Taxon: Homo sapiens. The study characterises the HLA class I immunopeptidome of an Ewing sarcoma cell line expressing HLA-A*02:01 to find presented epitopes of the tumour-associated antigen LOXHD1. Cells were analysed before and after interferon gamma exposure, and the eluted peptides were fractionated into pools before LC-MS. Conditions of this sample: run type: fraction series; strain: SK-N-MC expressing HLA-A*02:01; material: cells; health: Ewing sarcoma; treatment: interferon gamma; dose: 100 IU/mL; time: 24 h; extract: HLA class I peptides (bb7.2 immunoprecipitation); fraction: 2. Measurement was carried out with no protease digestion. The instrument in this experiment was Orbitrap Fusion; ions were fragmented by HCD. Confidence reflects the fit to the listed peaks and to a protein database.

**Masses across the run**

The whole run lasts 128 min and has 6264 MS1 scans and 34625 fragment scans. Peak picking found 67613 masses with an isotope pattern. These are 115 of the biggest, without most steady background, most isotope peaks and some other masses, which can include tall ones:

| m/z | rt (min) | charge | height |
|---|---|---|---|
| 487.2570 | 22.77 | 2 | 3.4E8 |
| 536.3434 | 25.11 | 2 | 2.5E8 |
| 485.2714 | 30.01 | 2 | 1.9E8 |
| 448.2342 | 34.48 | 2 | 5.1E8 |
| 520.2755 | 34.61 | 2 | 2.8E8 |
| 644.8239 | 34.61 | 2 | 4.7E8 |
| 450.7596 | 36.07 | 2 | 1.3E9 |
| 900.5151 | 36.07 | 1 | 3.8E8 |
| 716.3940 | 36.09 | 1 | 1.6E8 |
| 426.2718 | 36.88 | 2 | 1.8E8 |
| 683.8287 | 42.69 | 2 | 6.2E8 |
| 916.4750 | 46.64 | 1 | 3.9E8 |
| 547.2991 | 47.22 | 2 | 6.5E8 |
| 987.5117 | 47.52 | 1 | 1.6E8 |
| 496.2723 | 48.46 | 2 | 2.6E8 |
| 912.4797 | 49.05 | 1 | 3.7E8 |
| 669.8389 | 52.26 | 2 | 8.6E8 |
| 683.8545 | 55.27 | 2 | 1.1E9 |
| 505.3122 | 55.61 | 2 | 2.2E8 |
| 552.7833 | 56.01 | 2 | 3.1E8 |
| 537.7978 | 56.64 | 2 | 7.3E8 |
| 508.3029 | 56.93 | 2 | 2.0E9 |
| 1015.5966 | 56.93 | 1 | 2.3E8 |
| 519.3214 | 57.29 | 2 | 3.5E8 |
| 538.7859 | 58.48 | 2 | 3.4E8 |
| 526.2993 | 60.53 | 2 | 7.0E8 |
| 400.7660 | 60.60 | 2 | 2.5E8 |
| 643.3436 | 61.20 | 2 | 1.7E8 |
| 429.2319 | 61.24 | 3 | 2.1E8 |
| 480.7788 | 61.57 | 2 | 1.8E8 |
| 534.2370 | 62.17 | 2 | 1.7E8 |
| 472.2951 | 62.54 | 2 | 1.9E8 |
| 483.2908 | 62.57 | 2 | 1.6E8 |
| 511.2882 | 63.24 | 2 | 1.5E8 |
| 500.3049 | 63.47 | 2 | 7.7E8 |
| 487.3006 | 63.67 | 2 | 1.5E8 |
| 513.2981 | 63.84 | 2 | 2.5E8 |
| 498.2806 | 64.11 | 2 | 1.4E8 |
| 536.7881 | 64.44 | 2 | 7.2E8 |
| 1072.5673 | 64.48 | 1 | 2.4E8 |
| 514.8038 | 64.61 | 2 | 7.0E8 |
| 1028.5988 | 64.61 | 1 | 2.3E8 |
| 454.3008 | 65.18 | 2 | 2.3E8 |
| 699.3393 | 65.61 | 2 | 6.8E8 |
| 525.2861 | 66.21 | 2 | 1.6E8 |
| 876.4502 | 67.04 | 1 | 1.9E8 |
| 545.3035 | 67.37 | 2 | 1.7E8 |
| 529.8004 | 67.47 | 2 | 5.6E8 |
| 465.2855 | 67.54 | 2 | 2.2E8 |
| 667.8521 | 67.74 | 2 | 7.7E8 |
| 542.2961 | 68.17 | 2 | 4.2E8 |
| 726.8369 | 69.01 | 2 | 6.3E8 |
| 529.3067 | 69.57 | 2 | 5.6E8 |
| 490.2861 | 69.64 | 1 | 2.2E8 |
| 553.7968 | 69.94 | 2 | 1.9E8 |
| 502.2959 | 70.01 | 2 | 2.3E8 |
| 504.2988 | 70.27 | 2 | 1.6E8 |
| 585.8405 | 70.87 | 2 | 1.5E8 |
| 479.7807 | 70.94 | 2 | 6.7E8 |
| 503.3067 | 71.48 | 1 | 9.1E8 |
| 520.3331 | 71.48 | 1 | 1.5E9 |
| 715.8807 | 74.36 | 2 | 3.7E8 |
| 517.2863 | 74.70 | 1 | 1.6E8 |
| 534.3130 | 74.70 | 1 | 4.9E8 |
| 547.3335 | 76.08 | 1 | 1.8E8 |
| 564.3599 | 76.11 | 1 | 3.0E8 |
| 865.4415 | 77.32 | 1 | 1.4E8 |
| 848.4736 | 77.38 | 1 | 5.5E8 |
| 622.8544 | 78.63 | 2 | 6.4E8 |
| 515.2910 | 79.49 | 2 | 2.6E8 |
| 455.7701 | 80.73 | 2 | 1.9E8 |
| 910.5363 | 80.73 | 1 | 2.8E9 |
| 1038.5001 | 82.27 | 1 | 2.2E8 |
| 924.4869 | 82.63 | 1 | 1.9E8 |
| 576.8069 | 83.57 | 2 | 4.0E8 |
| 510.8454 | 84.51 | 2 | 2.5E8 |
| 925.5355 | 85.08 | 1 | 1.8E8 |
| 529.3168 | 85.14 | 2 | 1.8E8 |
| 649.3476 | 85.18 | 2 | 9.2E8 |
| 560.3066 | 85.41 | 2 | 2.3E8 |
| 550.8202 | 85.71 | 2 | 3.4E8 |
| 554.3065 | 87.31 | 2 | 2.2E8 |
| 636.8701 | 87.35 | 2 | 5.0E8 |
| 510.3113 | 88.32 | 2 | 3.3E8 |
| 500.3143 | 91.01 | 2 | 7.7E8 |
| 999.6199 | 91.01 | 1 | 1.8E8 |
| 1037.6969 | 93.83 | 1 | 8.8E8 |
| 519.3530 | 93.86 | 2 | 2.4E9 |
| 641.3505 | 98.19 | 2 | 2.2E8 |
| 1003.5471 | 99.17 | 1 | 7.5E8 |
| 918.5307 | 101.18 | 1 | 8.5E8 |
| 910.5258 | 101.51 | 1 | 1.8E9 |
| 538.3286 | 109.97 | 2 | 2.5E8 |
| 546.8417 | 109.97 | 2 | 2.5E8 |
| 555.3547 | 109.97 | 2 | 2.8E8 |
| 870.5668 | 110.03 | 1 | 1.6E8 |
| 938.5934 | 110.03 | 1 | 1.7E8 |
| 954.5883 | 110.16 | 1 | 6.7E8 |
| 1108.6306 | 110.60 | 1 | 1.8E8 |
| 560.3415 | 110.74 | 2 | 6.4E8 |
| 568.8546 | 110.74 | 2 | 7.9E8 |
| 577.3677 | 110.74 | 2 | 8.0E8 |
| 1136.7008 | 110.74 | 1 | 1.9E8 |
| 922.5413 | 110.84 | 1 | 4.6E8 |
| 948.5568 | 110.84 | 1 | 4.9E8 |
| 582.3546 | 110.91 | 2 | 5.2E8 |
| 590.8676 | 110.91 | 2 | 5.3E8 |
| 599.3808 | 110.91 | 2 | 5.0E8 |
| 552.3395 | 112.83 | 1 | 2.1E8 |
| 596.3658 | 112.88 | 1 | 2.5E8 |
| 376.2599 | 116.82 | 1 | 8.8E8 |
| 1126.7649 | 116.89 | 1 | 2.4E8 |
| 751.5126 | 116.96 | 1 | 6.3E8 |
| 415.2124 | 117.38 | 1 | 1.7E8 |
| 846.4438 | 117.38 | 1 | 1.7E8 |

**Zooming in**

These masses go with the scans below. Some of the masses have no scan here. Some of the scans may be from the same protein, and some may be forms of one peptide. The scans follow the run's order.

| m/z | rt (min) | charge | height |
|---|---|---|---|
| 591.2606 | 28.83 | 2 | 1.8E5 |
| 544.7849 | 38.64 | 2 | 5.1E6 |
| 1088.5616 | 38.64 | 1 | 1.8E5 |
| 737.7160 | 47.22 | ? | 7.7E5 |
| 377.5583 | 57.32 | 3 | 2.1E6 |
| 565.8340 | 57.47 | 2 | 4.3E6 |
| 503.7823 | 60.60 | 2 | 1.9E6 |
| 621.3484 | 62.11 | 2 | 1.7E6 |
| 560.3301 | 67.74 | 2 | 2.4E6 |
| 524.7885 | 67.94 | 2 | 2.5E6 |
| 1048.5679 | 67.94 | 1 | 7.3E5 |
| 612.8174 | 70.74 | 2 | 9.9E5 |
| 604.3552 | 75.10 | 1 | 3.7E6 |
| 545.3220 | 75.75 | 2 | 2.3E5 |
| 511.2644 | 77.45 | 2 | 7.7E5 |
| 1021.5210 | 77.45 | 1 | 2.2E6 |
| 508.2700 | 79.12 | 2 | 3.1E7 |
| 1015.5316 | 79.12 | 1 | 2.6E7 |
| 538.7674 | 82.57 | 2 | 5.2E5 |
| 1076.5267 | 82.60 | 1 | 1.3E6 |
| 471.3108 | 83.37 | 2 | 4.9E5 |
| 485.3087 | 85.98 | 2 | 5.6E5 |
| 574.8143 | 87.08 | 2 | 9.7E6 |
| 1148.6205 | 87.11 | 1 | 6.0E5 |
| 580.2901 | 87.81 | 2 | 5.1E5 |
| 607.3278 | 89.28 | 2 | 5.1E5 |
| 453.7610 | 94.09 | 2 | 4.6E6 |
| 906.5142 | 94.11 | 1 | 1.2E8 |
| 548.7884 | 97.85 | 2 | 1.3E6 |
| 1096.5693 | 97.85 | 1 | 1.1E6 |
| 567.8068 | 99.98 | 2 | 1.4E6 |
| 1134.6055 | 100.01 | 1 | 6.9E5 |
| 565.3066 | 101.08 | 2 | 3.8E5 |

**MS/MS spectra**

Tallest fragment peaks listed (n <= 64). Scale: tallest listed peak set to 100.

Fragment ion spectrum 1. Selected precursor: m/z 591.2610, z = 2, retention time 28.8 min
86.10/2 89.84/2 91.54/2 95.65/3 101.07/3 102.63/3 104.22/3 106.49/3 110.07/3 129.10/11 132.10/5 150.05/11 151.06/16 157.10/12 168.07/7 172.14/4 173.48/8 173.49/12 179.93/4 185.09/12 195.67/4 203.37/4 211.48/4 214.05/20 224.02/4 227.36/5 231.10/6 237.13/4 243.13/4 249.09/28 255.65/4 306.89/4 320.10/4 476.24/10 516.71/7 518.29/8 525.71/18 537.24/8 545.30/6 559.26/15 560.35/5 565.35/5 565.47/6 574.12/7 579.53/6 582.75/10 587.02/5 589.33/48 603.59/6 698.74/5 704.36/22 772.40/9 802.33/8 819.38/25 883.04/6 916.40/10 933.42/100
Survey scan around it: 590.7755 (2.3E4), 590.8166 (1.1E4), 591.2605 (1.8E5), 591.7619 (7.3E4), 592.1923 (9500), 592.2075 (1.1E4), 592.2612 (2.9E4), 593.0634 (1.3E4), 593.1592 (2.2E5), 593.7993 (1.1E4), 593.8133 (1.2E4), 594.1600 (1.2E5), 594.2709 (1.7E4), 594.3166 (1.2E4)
Best hit: TM[Oxidation]NDDARTEL, 99%
Source protein: Protein AATF (AATF, Q9NY61)
Assigned peaks: 132.10 [y1], 518.29 [y4], 589.33 [y5], 704.36 [y6], 819.38 [y7], 933.42 [y8], 249.09 [b2], 525.71 [b9^2], 243.13 [y2-H2O], 916.40 [y8-NH3], 185.09 [b2-CH4SO], 516.71 [b9-H2O^2], 559.26 [parent-CH4SO^2], 231.10 [int TE], 86.10 [immonium L/I]

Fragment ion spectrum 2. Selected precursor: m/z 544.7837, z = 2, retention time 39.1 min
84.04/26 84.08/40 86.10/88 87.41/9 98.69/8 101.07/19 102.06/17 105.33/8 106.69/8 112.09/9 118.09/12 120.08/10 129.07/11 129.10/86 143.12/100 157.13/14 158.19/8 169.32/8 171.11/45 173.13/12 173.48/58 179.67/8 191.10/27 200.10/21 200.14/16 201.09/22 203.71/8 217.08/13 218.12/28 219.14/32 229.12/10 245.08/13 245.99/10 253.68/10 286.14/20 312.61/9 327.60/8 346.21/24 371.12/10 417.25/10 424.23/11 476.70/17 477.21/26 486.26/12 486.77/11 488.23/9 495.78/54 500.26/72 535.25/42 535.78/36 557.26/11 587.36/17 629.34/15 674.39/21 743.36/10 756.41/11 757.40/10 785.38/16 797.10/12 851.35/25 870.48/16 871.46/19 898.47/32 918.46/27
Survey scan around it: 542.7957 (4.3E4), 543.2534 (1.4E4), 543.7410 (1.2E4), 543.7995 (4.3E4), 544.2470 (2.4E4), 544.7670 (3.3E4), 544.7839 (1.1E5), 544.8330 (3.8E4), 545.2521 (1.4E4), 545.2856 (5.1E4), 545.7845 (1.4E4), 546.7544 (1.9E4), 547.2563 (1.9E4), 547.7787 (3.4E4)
Best hit: GLDESGLAKQA, 99%
Source protein: RuvB-like 1 (RUVBL1, Q9Y265)
Assigned peaks: 218.12 [y2], 346.21 [y3], 417.25 [y4], 587.36 [y6], 674.39 [y7], 918.46 [y9], 171.11 [b2], 286.14 [b3], 743.36 [b8], 871.46 [b9], 500.26 [b10^2], 200.10 [y2-H2O], 201.09 [y2-NH3], 143.12 [a2], 535.78 [parent-H2O^2], 84.04 [immonium E-H2O], 84.08 [immonium K-NH3], 86.10 [immonium L/I], 101.07 [immonium Q], 102.06 [immonium E]

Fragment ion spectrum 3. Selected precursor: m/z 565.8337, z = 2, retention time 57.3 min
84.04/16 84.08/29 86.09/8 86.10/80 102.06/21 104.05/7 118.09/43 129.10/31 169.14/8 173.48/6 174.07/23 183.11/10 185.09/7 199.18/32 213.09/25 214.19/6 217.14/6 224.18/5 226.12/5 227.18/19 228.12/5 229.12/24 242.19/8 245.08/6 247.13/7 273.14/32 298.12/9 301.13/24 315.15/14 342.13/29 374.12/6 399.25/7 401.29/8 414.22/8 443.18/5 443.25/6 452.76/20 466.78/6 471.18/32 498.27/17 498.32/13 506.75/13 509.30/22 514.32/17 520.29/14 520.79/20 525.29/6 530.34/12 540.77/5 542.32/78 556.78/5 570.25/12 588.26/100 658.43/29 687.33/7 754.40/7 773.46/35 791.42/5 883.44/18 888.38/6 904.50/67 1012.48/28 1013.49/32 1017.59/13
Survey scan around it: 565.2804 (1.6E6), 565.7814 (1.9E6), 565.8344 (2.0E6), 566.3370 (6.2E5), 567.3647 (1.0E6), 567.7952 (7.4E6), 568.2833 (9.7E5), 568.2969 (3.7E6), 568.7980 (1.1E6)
Best hit: ILMDKERLL, 99%
Source protein: Protein AATF (AATF, Q9NY61)
Assigned peaks: 401.29 [y3], 530.34 [y4], 658.43 [y5], 773.46 [y6], 904.50 [y7], 452.76 [y7^2], 1017.59 [y8], 509.30 [y8^2], 227.18 [b2], 199.18 [a2], 84.04 [immonium E-H2O], 84.08 [immonium K-NH3], 86.10 [immonium L/I], 102.06 [immonium E], 104.05 [immonium M]

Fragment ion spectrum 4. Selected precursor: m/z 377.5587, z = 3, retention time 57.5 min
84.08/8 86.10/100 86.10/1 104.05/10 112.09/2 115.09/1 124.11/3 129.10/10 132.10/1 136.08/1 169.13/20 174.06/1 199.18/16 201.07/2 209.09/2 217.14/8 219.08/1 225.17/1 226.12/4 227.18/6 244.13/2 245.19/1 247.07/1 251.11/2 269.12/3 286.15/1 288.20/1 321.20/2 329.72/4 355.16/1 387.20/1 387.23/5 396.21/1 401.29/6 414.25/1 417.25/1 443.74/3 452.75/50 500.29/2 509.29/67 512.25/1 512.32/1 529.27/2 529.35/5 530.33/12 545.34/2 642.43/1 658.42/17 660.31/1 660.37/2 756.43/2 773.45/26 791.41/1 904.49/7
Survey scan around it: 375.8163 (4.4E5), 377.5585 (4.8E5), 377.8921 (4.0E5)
The same neutral mass as scan 3, in a different charge state and at about the same time. Shared peaks include scan 3's b2, y3, y4, y5, y6, y7, y7^2 and y8^2.
Best hit: ILMDKERLL, 99%
Source protein: Protein AATF (AATF, Q9NY61)
Assigned peaks: 132.10 [y1], 245.19 [y2], 401.29 [y3], 530.33 [y4], 658.42 [y5], 329.72 [y5^2], 773.45 [y6], 387.23 [y6^2], 904.49 [y7], 452.75 [y7^2], 509.29 [y8^2], 227.18 [b2], 443.74 [b7^2], 500.29 [b8^2], 512.32 [y4-H2O], 321.20 [y5-NH3^2], 756.43 [y6-NH3], 199.18 [a2], 219.08 [int MD-CO], 244.13 [int DK], 247.07 [int MD], 286.15 [int ER], 414.25 [int KER], 529.27 [int DKER], 84.08 [immonium K-NH3], 86.10 [immonium L/I], 104.05 [immonium M], 112.09 [immonium R-NH3]

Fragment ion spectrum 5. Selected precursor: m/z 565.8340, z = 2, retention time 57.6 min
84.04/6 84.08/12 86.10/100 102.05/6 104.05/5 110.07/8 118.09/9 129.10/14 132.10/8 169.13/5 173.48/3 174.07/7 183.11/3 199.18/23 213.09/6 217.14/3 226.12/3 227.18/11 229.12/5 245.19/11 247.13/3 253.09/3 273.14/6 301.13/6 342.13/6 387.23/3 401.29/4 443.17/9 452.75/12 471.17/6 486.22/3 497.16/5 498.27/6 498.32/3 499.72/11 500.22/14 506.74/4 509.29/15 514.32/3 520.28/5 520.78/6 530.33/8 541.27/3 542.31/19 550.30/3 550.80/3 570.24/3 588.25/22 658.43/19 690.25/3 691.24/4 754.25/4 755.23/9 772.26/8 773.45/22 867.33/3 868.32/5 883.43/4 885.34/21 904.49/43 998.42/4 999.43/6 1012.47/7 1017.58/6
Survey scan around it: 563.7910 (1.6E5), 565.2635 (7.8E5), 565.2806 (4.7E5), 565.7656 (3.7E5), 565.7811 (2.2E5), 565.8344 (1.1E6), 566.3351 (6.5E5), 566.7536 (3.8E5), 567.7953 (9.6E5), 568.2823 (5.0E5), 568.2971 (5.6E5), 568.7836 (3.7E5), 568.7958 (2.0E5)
Same precursor as scan 3 and at about the same time. Shared peaks include scan 3's y3, y4, y5, y6, y7, y7^2, y8 and y8^2.
Best hit: ILMDKERLL, 99%
Source protein: Protein AATF (AATF, Q9NY61)
Assigned peaks: 132.10 [y1], 245.19 [y2], 401.29 [y3], 530.33 [y4], 658.43 [y5], 773.45 [y6], 387.23 [y6^2], 904.49 [y7], 452.75 [y7^2], 1017.58 [y8], 509.29 [y8^2], 227.18 [b2], 199.18 [a2], 84.04 [immonium E-H2O], 84.08 [immonium K-NH3], 86.10 [immonium L/I], 102.05 [immonium E], 104.05 [immonium M]

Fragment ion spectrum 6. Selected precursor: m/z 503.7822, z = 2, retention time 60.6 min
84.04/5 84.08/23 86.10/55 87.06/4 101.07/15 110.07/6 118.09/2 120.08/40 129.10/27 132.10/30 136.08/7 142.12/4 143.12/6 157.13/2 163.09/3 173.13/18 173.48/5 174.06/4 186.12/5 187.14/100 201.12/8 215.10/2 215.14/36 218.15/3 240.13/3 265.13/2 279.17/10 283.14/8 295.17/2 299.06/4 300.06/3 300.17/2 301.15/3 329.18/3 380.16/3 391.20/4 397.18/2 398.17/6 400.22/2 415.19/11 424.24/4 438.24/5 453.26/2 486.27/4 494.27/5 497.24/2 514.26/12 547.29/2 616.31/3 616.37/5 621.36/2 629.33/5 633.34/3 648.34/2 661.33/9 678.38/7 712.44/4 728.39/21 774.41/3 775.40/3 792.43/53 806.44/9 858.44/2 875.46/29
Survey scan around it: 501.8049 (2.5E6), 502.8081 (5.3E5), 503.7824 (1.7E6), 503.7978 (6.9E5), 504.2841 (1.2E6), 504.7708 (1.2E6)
Best hit: TLNGKDVFI, 99%
Source protein: Ankyrin repeat domain-containing protein 27 (ANKRD27, Q96NW4)
Assigned peaks: 132.10 [y1], 279.17 [y2], 621.36 [y5], 678.38 [y6], 792.43 [y7], 453.26 [y8^2], 215.14 [b2], 329.18 [b3], 629.33 [b6], 728.39 [b7], 875.46 [b8], 438.24 [b8^2], 774.41 [y7-H2O], 775.40 [y7-NH3], 858.44 [b8-NH3], 187.14 [a2], 186.12 [int GK], 215.10 [int DV], 300.17 [int NGK], 301.15 [int GKD], 400.22 [int GKDV], 415.19 [int NGKD], 84.08 [immonium K-NH3], 86.10 [immonium L/I], 87.06 [immonium N], 120.08 [immonium F]

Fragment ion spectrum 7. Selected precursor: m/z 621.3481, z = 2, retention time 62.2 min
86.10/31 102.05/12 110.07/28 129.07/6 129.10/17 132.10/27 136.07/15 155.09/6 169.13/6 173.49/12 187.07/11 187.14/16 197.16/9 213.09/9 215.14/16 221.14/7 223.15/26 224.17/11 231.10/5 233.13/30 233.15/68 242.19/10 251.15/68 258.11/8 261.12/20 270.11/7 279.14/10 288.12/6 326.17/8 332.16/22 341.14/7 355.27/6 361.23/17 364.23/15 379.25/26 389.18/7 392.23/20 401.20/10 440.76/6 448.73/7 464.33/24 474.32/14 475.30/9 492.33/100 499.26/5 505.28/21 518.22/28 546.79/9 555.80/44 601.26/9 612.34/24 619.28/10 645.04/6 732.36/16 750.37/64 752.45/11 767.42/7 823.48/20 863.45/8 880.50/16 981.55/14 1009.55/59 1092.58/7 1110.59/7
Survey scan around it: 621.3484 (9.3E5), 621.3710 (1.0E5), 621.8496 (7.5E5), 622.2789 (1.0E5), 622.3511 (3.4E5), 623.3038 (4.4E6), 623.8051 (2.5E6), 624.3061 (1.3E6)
Best hit: KLHIPYAGETL, 99%
Source protein: BRISC and BRCA1-A complex member 2 (BABAM2, Q9NXR7)
Assigned peaks: 132.10 [y1], 233.15 [y2], 750.37 [y7], 863.45 [y8], 242.19 [b2], 379.25 [b3], 492.33 [b4], 752.45 [b6], 823.48 [b7], 880.50 [b8], 440.76 [b8^2], 1009.55 [b9], 505.28 [b9^2], 1110.59 [b10], 555.80 [b10^2], 215.14 [y2-H2O], 401.20 [y4-H2O], 732.36 [y7-H2O], 224.17 [b2-H2O], 361.23 [b3-H2O], 474.32 [b4-H2O], 475.30 [b4-NH3], 1092.58 [b10-H2O], 546.79 [b10-H2O^2], 464.33 [a4], 981.55 [a9], 612.34 [parent-H2O^2], 129.07 [int AG], 187.07 [int GE], 213.09 [int ET-H2O], 223.15 [int LH-CO], 231.10 [int ET], 233.13 [int PY-CO], 251.15 [int LH], 258.11 [int AGE], 261.12 [int PY], 270.11 [int GET-H2O], 288.12 [int GET], 332.16 [int PYA], 364.23 [int LHI], 389.18 [int PYAG], 518.22 [int PYAGE], 619.28 [int PYAGET], 86.10 [immonium L/I], 102.05 [immonium E], 110.07 [immonium H], 136.07 [immonium Y]

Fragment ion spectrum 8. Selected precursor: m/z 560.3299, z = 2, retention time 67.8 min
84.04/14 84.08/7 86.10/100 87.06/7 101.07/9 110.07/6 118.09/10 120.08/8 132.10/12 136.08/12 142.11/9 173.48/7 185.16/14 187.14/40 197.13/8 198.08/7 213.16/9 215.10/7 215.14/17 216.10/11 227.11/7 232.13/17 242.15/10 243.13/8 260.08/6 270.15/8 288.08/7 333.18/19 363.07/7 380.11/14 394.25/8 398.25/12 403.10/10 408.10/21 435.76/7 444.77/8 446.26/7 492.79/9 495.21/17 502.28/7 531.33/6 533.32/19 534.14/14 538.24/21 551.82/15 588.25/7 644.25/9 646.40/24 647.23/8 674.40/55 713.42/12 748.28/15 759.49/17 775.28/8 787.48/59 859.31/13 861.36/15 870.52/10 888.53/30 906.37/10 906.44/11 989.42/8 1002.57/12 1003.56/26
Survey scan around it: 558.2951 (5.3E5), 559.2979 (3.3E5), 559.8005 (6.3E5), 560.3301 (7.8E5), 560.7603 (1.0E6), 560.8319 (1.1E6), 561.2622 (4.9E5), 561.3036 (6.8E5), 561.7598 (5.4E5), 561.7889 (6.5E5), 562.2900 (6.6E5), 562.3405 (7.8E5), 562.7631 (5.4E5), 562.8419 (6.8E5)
Best hit: RLQYIITNV, 99%
Source protein: Ubiquitin-conjugating enzyme E2 variant 3 (UEVLD, Q8IX04)
Assigned peaks: 118.09 [y1], 232.13 [y2], 333.18 [y3], 446.26 [y4], 398.25 [b3], 674.40 [b5], 787.48 [b6], 394.25 [b6^2], 888.53 [b7], 444.77 [b7^2], 1002.57 [b8], 215.10 [y2-NH3], 870.52 [b7-H2O], 435.76 [b7-H2O^2], 492.79 [b8-H2O^2], 646.40 [a5], 759.49 [a6], 551.82 [parent-NH3^2], 187.14 [int IT-CO], 197.13 [int IT-H2O], 215.14 [int IT], 216.10 [int TN], 242.15 [int LQ], 84.04 [immonium Q-NH3], 86.10 [immonium L/I], 87.06 [immonium N], 101.07 [immonium Q], 136.08 [immonium Y]

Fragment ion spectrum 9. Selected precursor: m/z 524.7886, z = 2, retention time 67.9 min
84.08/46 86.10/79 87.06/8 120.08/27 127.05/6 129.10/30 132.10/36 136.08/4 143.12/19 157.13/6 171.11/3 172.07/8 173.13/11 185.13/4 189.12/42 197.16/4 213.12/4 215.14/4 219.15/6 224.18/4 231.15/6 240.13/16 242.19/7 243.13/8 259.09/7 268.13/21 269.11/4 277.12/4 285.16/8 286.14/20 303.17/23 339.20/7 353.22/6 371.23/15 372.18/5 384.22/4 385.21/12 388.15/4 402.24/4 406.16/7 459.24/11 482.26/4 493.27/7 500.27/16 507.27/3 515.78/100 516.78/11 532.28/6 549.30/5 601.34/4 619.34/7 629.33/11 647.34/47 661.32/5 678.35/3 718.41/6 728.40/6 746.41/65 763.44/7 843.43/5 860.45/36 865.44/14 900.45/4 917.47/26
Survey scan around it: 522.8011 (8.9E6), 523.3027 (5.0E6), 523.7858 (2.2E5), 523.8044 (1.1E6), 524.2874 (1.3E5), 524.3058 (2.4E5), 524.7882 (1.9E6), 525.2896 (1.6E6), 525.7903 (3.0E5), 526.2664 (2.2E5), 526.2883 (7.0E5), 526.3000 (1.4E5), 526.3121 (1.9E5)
Best hit: KLEEFVNGL, 99%
Source protein: Regulation of nuclear pre-mRNA domain-containing protein 2 (RPRD2, Q5VT52)
Assigned peaks: 132.10 [y1], 189.12 [y2], 303.17 [y3], 402.24 [y4], 549.30 [y5], 678.35 [y6], 242.19 [b2], 371.23 [b3], 500.27 [b4], 647.34 [b5], 746.41 [b6], 860.45 [b7], 917.47 [b8], 459.24 [b8^2], 171.11 [y2-H2O], 285.16 [y3-H2O], 286.14 [y3-NH3], 384.22 [y4-H2O], 385.21 [y4-NH3], 532.28 [y5-NH3], 661.32 [y6-NH3], 224.18 [b2-H2O], 353.22 [b3-H2O], 482.26 [b4-H2O], 629.33 [b5-H2O], 728.40 [b6-H2O], 843.43 [b7-NH3], 900.45 [b8-NH3], 619.34 [a5], 718.41 [a6], 515.78 [parent-H2O^2], 172.07 [int NG], 215.14 [int LE-CO], 243.13 [int LE], 259.09 [int EE], 277.12 [int EF], 372.18 [int LEE], 388.15 [int EEF-H2O], 406.16 [int EEF], 84.08 [immonium K-NH3], 86.10 [immonium L/I], 87.06 [immonium N], 120.08 [immonium F]

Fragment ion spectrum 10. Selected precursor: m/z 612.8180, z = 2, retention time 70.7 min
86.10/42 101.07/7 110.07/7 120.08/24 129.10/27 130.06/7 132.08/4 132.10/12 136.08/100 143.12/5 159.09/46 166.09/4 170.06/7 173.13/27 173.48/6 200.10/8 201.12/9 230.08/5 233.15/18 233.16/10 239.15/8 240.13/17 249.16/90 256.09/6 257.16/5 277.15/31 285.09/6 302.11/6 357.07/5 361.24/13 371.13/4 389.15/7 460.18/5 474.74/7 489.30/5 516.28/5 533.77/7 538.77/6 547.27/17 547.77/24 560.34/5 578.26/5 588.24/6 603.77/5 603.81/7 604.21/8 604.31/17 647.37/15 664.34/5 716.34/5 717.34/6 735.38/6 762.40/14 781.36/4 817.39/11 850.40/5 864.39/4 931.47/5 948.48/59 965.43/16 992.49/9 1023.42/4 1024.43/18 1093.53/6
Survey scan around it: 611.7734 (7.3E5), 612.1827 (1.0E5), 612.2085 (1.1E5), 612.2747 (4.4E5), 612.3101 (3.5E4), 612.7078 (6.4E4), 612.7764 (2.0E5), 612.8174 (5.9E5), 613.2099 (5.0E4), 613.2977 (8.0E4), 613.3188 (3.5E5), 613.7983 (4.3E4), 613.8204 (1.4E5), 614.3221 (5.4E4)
Best hit: YIWDSAQKTL, 99%
Source protein: WD repeat and coiled-coil-containing protein (WDCP, Q9H6R7)
Assigned peaks: 132.10 [y1], 233.15 [y2], 361.24 [y3], 489.30 [y4], 560.34 [y5], 647.37 [y6], 762.40 [y7], 948.48 [y8], 474.74 [y8^2], 277.15 [b2], 578.26 [b4], 864.39 [b7], 992.49 [b8], 1093.53 [b9], 547.27 [b9^2], 249.16 [a2], 603.81 [parent-H2O^2], 200.10 [int AQ], 257.16 [int QK], 302.11 [int WD], 371.13 [int WDS-H2O], 389.15 [int WDS], 460.18 [int WDSA], 86.10 [immonium L/I], 101.07 [immonium Q], 136.08 [immonium Y], 159.09 [immonium W]

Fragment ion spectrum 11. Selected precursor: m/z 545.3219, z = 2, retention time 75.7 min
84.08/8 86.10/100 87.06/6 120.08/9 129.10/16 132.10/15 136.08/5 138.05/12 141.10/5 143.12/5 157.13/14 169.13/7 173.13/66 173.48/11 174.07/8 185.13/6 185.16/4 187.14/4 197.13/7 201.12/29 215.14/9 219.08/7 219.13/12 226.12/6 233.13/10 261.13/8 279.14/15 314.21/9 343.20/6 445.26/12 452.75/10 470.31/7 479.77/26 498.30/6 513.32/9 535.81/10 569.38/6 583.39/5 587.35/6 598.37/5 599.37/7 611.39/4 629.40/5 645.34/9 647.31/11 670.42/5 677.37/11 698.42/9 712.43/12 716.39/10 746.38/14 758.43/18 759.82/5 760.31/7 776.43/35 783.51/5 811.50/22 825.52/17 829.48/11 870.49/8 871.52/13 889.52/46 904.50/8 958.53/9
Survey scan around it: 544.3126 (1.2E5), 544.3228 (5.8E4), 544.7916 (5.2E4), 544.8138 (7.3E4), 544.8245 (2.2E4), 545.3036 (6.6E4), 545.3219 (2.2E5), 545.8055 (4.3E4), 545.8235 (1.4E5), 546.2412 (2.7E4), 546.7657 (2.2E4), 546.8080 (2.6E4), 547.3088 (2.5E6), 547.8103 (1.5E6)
Best hit: SLIVREIM[Oxidation]L, 98%
Source protein: WD repeat and coiled-coil-containing protein (WDCP, Q9H6R7)
Assigned peaks: 132.10 [y1], 279.14 [y2], 677.37 [y5], 776.43 [y6], 889.52 [y7], 445.26 [y7^2], 201.12 [b2], 314.21 [b3], 569.38 [b5], 698.42 [b6], 811.50 [b7], 958.53 [b8], 479.77 [b8^2], 215.14 [y2-CH4SO], 261.13 [y2-H2O], 712.43 [y6-CH4SO], 758.43 [y6-H2O], 825.52 [y7-CH4SO], 173.13 [a2], 670.42 [a6], 783.51 [a7], 513.32 [parent-CH4SO^2], 498.30 [int IVRE], 86.10 [immonium L/I]

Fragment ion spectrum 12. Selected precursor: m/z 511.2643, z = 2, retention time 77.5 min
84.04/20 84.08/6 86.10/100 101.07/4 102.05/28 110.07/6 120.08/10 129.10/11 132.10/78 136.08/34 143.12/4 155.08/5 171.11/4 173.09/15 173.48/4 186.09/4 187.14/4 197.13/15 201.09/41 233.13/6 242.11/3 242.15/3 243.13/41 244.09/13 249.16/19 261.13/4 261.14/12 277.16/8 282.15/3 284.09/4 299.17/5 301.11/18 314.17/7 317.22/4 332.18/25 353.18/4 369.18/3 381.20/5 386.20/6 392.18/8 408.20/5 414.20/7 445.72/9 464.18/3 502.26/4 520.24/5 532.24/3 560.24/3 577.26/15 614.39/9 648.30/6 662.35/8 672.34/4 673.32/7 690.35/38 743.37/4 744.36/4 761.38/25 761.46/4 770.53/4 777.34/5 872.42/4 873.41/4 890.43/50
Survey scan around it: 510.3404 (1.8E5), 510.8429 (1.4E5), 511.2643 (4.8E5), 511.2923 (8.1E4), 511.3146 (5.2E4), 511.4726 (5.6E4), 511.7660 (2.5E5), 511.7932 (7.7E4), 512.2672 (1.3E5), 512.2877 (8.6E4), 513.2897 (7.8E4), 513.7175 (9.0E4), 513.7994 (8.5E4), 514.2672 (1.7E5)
Best hit: YIDQGIAEL, 99%
Source protein: RuvB-like 1 (RUVBL1, Q9Y265)
Assigned peaks: 132.10 [y1], 261.14 [y2], 332.18 [y3], 277.16 [b2], 392.18 [b3], 520.24 [b4], 577.26 [b5], 690.35 [b6], 761.38 [b7], 890.43 [b8], 243.13 [y2-H2O], 314.17 [y3-H2O], 560.24 [b5-NH3], 672.34 [b6-H2O], 673.32 [b6-NH3], 743.37 [b7-H2O], 744.36 [b7-NH3], 872.42 [b8-H2O], 873.41 [b8-NH3], 249.16 [a2], 662.35 [a6], 502.26 [parent-H2O^2], 143.12 [int GI-CO], 171.11 [int GI], 173.09 [int AE-CO], 186.09 [int QG], 201.09 [int AE], 242.15 [int GIA], 244.09 [int DQ], 299.17 [int QGI], 301.11 [int DQG], 414.20 [int IDQG], 84.04 [immonium E-H2O], 86.10 [immonium L/I], 101.07 [immonium Q], 102.05 [immonium E], 136.08 [immonium Y]

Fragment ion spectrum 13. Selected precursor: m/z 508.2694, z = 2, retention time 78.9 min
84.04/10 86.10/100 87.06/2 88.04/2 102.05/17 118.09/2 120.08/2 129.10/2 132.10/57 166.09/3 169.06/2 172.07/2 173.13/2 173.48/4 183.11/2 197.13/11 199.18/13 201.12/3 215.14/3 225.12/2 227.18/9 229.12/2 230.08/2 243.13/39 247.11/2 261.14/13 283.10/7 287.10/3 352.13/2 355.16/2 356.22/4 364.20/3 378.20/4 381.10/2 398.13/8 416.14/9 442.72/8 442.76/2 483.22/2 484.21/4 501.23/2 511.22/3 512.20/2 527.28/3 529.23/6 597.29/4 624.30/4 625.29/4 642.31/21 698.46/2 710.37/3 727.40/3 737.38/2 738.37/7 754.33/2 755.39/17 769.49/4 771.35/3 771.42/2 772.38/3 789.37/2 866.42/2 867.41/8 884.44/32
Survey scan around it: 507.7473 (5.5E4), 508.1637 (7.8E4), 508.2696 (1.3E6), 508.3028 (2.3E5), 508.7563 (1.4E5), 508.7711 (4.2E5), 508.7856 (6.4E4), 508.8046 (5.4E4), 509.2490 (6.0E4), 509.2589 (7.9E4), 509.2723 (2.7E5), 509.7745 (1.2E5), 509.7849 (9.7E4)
Best hit: ILEGNDIEL, 99%
Source protein: Large ribosomal subunit protein uL6 (RPL9, P32969)
Assigned peaks: 132.10 [y1], 261.14 [y2], 789.37 [y7], 227.18 [b2], 356.22 [b3], 527.28 [b5], 642.31 [b6], 755.39 [b7], 884.44 [b8], 243.13 [y2-H2O], 771.35 [y7-H2O], 624.30 [b6-H2O], 625.29 [b6-NH3], 737.38 [b7-H2O], 738.37 [b7-NH3], 866.42 [b8-H2O], 867.41 [b8-NH3], 199.18 [a2], 727.40 [a7], 172.07 [int GN], 201.12 [int DI-CO], 229.12 [int DI], 230.08 [int ND], 287.10 [int GND], 416.14 [int EGND], 84.04 [immonium E-H2O], 86.10 [immonium L/I], 87.06 [immonium N], 88.04 [immonium D], 102.05 [immonium E]

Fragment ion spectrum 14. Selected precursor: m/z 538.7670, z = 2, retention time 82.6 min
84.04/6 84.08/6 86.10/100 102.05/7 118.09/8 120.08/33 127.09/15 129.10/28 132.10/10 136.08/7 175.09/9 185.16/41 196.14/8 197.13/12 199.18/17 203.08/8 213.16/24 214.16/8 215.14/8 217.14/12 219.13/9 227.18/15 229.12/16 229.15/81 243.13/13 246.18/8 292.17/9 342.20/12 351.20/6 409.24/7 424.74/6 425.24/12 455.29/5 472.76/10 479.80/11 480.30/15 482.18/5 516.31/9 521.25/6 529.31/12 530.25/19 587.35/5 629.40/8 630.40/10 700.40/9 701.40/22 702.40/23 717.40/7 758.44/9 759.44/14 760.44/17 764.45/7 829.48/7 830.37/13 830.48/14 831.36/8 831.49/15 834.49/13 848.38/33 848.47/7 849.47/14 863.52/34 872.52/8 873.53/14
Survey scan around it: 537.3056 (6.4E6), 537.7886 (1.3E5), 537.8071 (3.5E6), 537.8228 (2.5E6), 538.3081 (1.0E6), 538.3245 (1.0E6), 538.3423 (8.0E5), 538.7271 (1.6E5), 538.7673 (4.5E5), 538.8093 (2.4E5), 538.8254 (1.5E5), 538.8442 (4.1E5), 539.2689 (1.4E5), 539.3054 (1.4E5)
Best hit: QLEDFTNPL, 85%
Source protein: Phosphatidylinositol-3,5-bisphosphate 3-phosphatase MTMR2 (MTMR2, Q13614)
Assigned peaks: 132.10 [y1], 229.15 [y2], 848.38 [b7], 830.37 [b7-H2O], 831.36 [b7-NH3], 214.16 [a2], 530.25 [parent-NH3^2], 84.04 [immonium E-H2O], 86.10 [immonium L/I], 102.05 [immonium E], 120.08 [immonium F]

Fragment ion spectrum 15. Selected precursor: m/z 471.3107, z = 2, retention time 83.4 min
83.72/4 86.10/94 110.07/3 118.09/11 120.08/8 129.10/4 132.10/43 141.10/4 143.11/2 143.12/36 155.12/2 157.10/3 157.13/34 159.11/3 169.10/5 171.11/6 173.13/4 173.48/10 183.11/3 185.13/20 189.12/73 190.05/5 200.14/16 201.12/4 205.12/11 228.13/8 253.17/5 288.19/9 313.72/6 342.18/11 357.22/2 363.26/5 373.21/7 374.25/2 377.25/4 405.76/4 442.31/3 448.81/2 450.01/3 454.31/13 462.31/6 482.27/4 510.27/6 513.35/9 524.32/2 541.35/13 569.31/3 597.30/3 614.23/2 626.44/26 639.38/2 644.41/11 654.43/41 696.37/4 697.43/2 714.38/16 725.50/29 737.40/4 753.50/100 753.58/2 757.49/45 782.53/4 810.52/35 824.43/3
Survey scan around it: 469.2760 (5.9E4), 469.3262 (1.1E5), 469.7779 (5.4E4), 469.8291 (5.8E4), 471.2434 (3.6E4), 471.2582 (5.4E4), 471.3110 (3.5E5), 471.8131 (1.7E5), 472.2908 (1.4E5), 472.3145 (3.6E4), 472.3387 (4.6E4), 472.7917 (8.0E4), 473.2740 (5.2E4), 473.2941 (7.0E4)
Best hit: ALLRSLVGL, 99%
Source protein: Protein AATF (AATF, Q9NY61)
Assigned peaks: 132.10 [y1], 189.12 [y2], 288.19 [y3], 644.41 [y6], 757.49 [y7], 185.13 [b2], 454.31 [b4], 541.35 [b5], 654.43 [b6], 753.50 [b7], 377.25 [b7^2], 810.52 [b8], 405.76 [b8^2], 171.11 [y2-H2O], 524.32 [b5-NH3], 157.13 [a2], 513.35 [a5], 626.44 [a6], 725.50 [a7], 782.53 [a8], 462.31 [parent-H2O^2], 129.10 [int VG-CO], 157.10 [int VG], 173.13 [int SL-CO], 183.11 [int SL-H2O], 201.12 [int SL], 357.22 [int LRS], 86.10 [immonium L/I]

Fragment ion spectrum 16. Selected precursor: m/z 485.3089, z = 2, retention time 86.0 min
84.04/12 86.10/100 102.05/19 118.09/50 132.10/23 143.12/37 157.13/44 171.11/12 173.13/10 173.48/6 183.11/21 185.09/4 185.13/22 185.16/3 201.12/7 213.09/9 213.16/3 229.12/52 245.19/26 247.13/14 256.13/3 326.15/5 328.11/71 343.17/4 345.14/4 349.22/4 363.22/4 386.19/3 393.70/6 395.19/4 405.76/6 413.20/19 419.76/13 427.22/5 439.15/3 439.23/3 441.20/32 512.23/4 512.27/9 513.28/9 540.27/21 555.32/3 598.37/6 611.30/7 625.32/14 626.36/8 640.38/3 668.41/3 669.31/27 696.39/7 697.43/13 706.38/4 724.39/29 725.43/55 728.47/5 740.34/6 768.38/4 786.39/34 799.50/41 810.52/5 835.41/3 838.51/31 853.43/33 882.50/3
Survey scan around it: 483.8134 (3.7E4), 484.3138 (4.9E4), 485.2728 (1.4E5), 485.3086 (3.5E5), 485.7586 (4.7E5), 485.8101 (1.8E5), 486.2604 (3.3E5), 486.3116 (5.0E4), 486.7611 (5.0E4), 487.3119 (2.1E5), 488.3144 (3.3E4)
Best hit: GIADRLVLL, 99%
Source protein: Ubiquitin-conjugating enzyme E2 variant 3 (UEVLD, Q8IX04)
Assigned peaks: 132.10 [y1], 245.19 [y2], 728.47 [y6], 799.50 [y7], 171.11 [b2], 513.28 [b5], 626.36 [b6], 725.43 [b7], 363.22 [b7^2], 838.51 [b8], 419.76 [b8^2], 143.12 [a2], 598.37 [a6], 697.43 [a7], 810.52 [a8], 343.17 [int ADR], 86.10 [immonium L/I]
Probable second peptide in the scan: ALPDDLVEV (2+, m/z 485.76): 118.09 [y1], 185.13 [b2], 247.13 [y2], 512.23 [b5], 625.32 [b6], 724.39 [b7], 786.39 [y7], 853.43 [b8]

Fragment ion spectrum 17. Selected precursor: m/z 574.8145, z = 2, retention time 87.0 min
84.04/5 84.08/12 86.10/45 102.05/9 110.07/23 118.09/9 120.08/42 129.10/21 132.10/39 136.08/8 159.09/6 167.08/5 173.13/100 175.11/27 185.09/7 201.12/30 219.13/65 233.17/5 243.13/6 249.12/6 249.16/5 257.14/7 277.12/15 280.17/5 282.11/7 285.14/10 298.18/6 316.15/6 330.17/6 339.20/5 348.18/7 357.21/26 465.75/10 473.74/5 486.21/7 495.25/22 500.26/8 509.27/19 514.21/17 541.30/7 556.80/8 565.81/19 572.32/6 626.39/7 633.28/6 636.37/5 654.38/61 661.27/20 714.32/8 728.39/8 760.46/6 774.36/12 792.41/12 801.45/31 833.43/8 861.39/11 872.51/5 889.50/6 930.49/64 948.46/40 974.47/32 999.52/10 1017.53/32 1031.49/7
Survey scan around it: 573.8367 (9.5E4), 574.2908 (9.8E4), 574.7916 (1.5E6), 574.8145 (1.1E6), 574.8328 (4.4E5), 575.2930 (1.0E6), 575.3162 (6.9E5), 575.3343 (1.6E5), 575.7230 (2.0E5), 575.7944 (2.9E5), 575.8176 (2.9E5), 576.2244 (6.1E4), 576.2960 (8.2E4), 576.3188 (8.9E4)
Best hit: KLDPSIFESL, 99%
Source protein: RuvB-like 1 (RUVBL1, Q9Y265)
Assigned peaks: 132.10 [y1], 219.13 [y2], 348.18 [y3], 495.25 [y4], 792.41 [y7], 357.21 [b3], 541.30 [b5], 654.38 [b6], 801.45 [b7], 930.49 [b8], 465.75 [b8^2], 1017.53 [b9], 509.27 [b9^2], 201.12 [y2-H2O], 330.17 [y3-H2O], 339.20 [b3-H2O], 636.37 [b6-H2O], 999.52 [b9-H2O], 500.26 [b9-H2O^2], 626.39 [a6], 565.81 [parent-H2O^2], 167.08 [int PS-H2O], 185.09 [int PS], 249.12 [int FE-CO], 277.12 [int FE], 280.17 [int PSI-H2O], 298.18 [int PSI], 84.04 [immonium E-H2O], 84.08 [immonium K-NH3], 86.10 [immonium L/I], 102.05 [immonium E], 120.08 [immonium F]
Probable second peptide in the scan: SLDNFHFIGV (2+, m/z 574.79): 118.09 [y1], 175.11 [y2], 316.15 [b3], 572.32 [y5], 714.32 [b6], 833.43 [y7], 861.39 [b7], 948.46 [y8], 974.47 [b8], 1031.49 [b9]

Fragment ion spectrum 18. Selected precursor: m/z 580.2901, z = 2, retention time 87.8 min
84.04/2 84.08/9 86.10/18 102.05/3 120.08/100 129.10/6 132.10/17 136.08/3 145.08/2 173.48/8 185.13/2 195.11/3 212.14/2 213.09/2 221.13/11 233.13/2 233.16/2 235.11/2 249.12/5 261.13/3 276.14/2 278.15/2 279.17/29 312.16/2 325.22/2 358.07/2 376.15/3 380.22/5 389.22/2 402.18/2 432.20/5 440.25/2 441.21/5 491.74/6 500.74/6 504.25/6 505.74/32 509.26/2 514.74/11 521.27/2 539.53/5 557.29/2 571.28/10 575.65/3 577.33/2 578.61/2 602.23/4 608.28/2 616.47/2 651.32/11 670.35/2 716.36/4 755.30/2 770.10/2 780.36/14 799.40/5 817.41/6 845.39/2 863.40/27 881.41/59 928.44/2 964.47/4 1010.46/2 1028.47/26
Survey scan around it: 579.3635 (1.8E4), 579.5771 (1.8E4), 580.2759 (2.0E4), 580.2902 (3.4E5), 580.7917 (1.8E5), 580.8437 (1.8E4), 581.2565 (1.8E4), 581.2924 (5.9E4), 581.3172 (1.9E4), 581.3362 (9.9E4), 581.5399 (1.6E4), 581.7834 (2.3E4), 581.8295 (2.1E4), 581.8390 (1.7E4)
Best hit: KM[Oxidation]LDFETFL, 99%
Source protein: Myosin light chain 4 (MYL4, P12829)
Assigned peaks: 132.10 [y1], 279.17 [y2], 380.22 [y3], 509.26 [y4], 276.14 [b2], 389.22 [b3], 504.25 [b4], 651.32 [b5], 780.36 [b6], 881.41 [b7], 441.21 [b7^2], 1028.47 [b8], 514.74 [b8^2], 212.14 [b2-CH4SO], 325.22 [b3-CH4SO], 440.25 [b4-CH4SO], 716.36 [b6-CH4SO], 817.41 [b7-CH4SO], 863.40 [b7-H2O], 432.20 [b7-H2O^2], 964.47 [b8-CH4SO], 1010.46 [b8-H2O], 505.74 [b8-H2O^2], 571.28 [parent-H2O^2], 221.13 [int TF-CO], 233.13 [int M[Oxidation]L-CO], 249.12 [int TF], 261.13 [int M[Oxidation]L], 376.15 [int M[Oxidation]LD], 84.04 [immonium E-H2O], 84.08 [immonium K-NH3], 86.10 [immonium L/I], 102.05 [immonium E], 120.08 [immonium F]

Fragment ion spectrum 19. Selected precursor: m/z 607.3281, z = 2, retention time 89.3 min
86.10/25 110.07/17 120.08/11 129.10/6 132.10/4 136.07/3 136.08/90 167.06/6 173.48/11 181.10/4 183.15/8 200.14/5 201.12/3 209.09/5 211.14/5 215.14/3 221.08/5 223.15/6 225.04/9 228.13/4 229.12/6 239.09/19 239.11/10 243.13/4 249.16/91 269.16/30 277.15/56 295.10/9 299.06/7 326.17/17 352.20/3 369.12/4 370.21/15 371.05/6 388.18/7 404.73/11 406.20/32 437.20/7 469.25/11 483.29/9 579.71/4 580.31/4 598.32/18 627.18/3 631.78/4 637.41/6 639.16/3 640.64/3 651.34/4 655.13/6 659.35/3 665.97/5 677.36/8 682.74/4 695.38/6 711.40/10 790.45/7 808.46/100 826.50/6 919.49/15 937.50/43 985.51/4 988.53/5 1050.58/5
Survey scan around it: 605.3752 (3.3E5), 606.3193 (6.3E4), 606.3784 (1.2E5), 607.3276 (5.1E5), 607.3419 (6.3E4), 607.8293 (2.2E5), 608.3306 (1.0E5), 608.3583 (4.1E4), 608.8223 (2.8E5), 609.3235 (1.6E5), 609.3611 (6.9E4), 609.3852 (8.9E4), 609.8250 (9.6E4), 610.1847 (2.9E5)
Best hit: YLEPLDLTHI, 99%
Source protein: WD repeat and coiled-coil-containing protein (WDCP, Q9H6R7)
Assigned peaks: 132.10 [y1], 269.16 [y2], 370.21 [y3], 483.29 [y4], 598.32 [y5], 711.40 [y6], 808.46 [y7], 404.73 [y7^2], 937.50 [y8], 469.25 [y8^2], 1050.58 [y9], 277.15 [b2], 406.20 [b3], 352.20 [y3-H2O], 580.31 [y5-H2O], 790.45 [y7-H2O], 919.49 [y8-H2O], 388.18 [b3-H2O], 249.16 [a2], 183.15 [int PL-CO], 201.12 [int LD-CO], 211.14 [int PL], 215.14 [int LT], 229.12 [int LD], 239.11 [int TH], 243.13 [int LE], 326.17 [int PLD], 677.36 [int PLDLTH], 86.10 [immonium L/I], 110.07 [immonium H], 136.08 [immonium Y]

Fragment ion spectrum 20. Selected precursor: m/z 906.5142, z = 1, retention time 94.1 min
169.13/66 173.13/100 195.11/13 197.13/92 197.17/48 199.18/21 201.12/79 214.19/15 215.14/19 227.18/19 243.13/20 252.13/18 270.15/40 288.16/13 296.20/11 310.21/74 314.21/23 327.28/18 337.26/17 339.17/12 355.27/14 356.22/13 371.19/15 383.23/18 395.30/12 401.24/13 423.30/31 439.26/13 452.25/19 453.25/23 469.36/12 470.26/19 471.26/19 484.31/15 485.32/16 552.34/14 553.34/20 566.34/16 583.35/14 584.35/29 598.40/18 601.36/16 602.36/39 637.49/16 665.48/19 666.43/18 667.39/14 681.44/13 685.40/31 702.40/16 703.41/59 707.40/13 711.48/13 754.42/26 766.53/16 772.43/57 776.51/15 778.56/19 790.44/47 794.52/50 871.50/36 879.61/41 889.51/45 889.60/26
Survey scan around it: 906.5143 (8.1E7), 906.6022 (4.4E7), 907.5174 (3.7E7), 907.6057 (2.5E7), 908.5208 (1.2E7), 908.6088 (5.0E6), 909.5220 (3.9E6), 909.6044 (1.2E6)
Best hit: SILSSLTSV, 98%
Source protein: Regulation of nuclear pre-mRNA domain-containing protein 2 (RPRD2, Q5VT52)
Assigned peaks: 201.12 [b2], 314.21 [b3], 401.24 [b4], 601.36 [b6], 702.40 [b7], 288.16 [y3-H2O], 383.23 [b4-H2O], 470.26 [b5-H2O], 583.35 [b6-H2O], 173.13 [a2]

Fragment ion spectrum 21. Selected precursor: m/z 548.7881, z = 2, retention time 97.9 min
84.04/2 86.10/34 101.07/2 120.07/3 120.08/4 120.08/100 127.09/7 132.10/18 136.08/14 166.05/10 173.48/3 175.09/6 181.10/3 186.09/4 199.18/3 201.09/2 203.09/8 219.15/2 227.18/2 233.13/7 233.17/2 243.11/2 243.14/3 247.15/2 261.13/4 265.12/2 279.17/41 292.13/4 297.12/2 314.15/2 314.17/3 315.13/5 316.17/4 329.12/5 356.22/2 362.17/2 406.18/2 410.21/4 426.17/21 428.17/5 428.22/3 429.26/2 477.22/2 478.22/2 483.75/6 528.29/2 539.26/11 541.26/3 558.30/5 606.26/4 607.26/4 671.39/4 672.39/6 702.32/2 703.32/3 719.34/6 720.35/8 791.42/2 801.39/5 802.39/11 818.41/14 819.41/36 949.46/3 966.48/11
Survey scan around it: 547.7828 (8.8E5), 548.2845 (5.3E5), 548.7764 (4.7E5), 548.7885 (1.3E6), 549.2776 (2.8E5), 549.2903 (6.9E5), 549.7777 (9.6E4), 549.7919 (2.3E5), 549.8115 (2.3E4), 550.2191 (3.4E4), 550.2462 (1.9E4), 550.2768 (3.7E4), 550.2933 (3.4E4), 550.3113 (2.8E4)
Best hit: YQNAELVFL, 98%
Source protein: Phosphatidylinositol-3,5-bisphosphate 3-phosphatase MTMR2 (MTMR2, Q13614)
Assigned peaks: 132.10 [y1], 279.17 [y2], 292.13 [b2], 406.18 [b3], 477.22 [b4], 606.26 [b5], 719.34 [b6], 818.41 [b7], 702.32 [b6-NH3], 801.39 [b7-NH3], 186.09 [int NA], 201.09 [int AE], 219.15 [int VF-CO], 243.11 [int QN], 243.14 [int EL], 247.15 [int VF], 297.12 [int NAE-H2O], 314.15 [int QNA], 314.17 [int AEL], 315.13 [int NAE], 428.22 [int NAEL], 84.04 [immonium E-H2O], 86.10 [immonium L/I], 101.07 [immonium Q], 120.08 [immonium F], 136.08 [immonium Y]
Probable second peptide in the scan: AMLLEIPYM[Oxidation] (2+, m/z 548.78): 166.05 [y1], 203.09 [b2], 316.17 [b3], 329.12 [y2], 426.17 [y3], 429.26 [b4], 539.26 [y4], 558.30 [b5], 671.39 [b6]

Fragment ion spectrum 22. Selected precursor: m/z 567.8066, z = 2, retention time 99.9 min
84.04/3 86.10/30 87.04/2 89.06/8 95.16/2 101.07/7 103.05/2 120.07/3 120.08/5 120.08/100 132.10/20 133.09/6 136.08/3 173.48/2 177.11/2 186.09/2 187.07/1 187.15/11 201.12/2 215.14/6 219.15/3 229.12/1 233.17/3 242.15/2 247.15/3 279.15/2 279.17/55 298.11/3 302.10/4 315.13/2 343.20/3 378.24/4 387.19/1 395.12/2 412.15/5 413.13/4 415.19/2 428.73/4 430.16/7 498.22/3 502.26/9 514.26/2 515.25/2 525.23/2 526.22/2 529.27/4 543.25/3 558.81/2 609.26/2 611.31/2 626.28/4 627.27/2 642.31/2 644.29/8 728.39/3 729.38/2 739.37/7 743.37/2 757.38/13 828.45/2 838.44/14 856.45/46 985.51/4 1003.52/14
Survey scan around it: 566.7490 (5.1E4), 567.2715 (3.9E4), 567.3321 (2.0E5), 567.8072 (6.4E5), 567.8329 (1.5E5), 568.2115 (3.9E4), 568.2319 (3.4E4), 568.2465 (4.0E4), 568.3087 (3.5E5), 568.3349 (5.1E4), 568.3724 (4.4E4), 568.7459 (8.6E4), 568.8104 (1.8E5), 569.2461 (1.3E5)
Best hit: TLQGEDIVFL, 90%; else GEINTEIVFL, 10%
Different peptides fit this precursor.
Source protein: E3 ubiquitin-protein ligase SIAH2 (SIAH2, O43255) (or a close relative)
Assigned peaks (best match): 132.10 [y1], 279.17 [y2], 378.24 [y3], 215.14 [b2], 343.20 [b3], 529.27 [b5], 644.29 [b6], 757.38 [b7], 856.45 [b8], 1003.52 [b9], 626.28 [b6-H2O], 627.27 [b6-NH3], 739.37 [b7-H2O], 838.44 [b8-H2O], 985.51 [b9-H2O], 187.15 [a2], 729.38 [a7], 828.45 [a8], 558.81 [parent-H2O^2], 186.09 [int QG], 187.07 [int GE], 201.12 [int DI-CO], 219.15 [int VF-CO], 229.12 [int DI], 242.15 [int LQ], 247.15 [int VF], 302.10 [int GED], 315.13 [int QGE], 415.19 [int GEDI], 430.16 [int QGED], 84.04 [immonium E-H2O], 86.10 [immonium L/I], 101.07 [immonium Q], 120.08 [immonium F]

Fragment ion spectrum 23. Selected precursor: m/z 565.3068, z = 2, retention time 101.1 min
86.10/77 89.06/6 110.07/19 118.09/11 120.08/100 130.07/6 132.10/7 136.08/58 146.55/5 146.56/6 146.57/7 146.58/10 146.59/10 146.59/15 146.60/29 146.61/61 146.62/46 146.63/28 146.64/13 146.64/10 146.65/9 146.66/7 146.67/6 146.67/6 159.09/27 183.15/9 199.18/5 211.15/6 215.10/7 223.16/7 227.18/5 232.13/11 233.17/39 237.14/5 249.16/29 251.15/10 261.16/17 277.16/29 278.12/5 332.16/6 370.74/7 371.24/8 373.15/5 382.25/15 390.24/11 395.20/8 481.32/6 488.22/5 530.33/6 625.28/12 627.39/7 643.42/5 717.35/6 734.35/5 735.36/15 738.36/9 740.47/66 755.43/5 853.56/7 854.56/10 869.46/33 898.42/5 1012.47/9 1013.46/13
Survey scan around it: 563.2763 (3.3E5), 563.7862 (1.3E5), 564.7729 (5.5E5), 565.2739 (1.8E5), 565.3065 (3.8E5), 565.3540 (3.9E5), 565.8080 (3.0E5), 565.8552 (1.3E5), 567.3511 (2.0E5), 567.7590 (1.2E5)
Best hit: FLDSWVHII, 99%
Source protein: Tuftelin-interacting protein 11 (TFIP11, Q9UBB9)
Assigned peaks: 132.10 [y1], 382.25 [y3], 481.32 [y4], 869.46 [y7], 261.16 [b2], 227.18 [y2-H2O], 233.17 [a2], 488.22 [int DSWV], 86.10 [immonium L/I], 110.07 [immonium H], 120.08 [immonium F], 159.09 [immonium W]
Probable second peptide in the scan: YLIPLLERL (2+, m/z 565.35): 277.16 [b2], 390.24 [b3], 530.33 [y4], 643.42 [y5], 740.47 [y6], 853.56 [y7]

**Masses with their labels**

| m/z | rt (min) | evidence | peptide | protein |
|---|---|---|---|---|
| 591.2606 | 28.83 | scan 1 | TM[Oxidation]NDDARTEL | AATF |
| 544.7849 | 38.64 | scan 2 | GLDESGLAKQA | RUVBL1 |
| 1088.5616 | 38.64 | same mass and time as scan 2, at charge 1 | GLDESGLAKQA | RUVBL1 |
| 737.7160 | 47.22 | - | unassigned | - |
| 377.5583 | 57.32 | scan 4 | ILMDKERLL | AATF |
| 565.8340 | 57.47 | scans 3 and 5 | ILMDKERLL | AATF |
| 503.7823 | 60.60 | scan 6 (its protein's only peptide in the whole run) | TLNGKDVFI | ANKRD27 (rests on one peptide) |
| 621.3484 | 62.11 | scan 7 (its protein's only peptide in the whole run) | KLHIPYAGETL | BABAM2 (rests on one peptide) |
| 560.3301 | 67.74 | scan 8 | RLQYIITNV | UEVLD |
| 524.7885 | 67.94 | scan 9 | KLEEFVNGL | RPRD2 |
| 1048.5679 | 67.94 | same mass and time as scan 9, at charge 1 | KLEEFVNGL | RPRD2 |
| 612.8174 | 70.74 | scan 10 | YIWDSAQKTL | WDCP |
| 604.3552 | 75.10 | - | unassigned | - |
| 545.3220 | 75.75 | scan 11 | SLIVREIM[Oxidation]L | WDCP |
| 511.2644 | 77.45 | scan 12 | YIDQGIAEL | RUVBL1 |
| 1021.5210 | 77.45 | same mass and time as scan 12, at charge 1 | YIDQGIAEL | RUVBL1 |
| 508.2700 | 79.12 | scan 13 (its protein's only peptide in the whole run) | ILEGNDIEL | RPL9 (rests on one peptide) |
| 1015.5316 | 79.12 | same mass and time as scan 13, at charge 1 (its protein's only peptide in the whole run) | ILEGNDIEL | RPL9 (rests on one peptide) |
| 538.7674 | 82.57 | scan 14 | QLEDFTNPL | MTMR2 |
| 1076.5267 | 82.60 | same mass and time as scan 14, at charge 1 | QLEDFTNPL | MTMR2 |
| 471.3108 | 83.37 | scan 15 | ALLRSLVGL | AATF |
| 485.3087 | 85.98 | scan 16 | GIADRLVLL | UEVLD |
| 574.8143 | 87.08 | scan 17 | KLDPSIFESL | RUVBL1 |
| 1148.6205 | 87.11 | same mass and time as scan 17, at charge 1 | KLDPSIFESL | RUVBL1 |
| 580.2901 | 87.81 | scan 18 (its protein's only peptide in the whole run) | KM[Oxidation]LDFETFL | MYL4 (rests on one peptide) |
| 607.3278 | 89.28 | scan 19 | YLEPLDLTHI | WDCP |
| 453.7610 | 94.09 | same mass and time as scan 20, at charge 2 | SILSSLTSV | RPRD2 |
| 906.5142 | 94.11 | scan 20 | SILSSLTSV | RPRD2 |
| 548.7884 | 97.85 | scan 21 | YQNAELVFL | MTMR2 |
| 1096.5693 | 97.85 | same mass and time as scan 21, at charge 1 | YQNAELVFL | MTMR2 |
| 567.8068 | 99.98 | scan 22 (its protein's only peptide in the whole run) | TLQGEDIVFL | SIAH2 (or a close relative) (rests on one peptide) |
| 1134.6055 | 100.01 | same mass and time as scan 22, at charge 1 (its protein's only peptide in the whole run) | TLQGEDIVFL | SIAH2 (or a close relative) (rests on one peptide) |
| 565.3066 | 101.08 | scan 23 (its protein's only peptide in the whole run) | FLDSWVHII | TFIP11 (rests on one peptide) |

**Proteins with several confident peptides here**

- Scans 1, 3, 4, 5 and 15: 3 peptides of Protein AATF (AATF, Q9NY61). These scans cover residues 284-292, 399-407 and 534-543 of its 560 residues.
- Scans 2, 12 and 17: 3 peptides of RuvB-like 1 (RUVBL1, Q9Y265). These scans cover residues 25-35, 171-180 and 286-294 of its 456 residues.
- Scans 8 and 16: 2 peptides of Ubiquitin-conjugating enzyme E2 variant 3 (UEVLD, Q8IX04). These scans cover residues 205-213 and 325-333 of its 471 residues.
- Scans 9 and 20: 2 peptides of Regulation of nuclear pre-mRNA domain-containing protein 2 (RPRD2, Q5VT52). These scans cover residues 249-257 and 458-466 of its 1461 residues.
- Scans 10, 11 and 19: 3 peptides of WD repeat and coiled-coil-containing protein (WDCP, Q9H6R7). These scans cover residues 182-191, 279-288 and 425-433 of its 721 residues.
- Scans 14 and 21: 2 peptides of Phosphatidylinositol-3,5-bisphosphate 3-phosphatase MTMR2 (MTMR2, Q13614). These scans cover residues 343-351 and 547-555 of its 643 residues.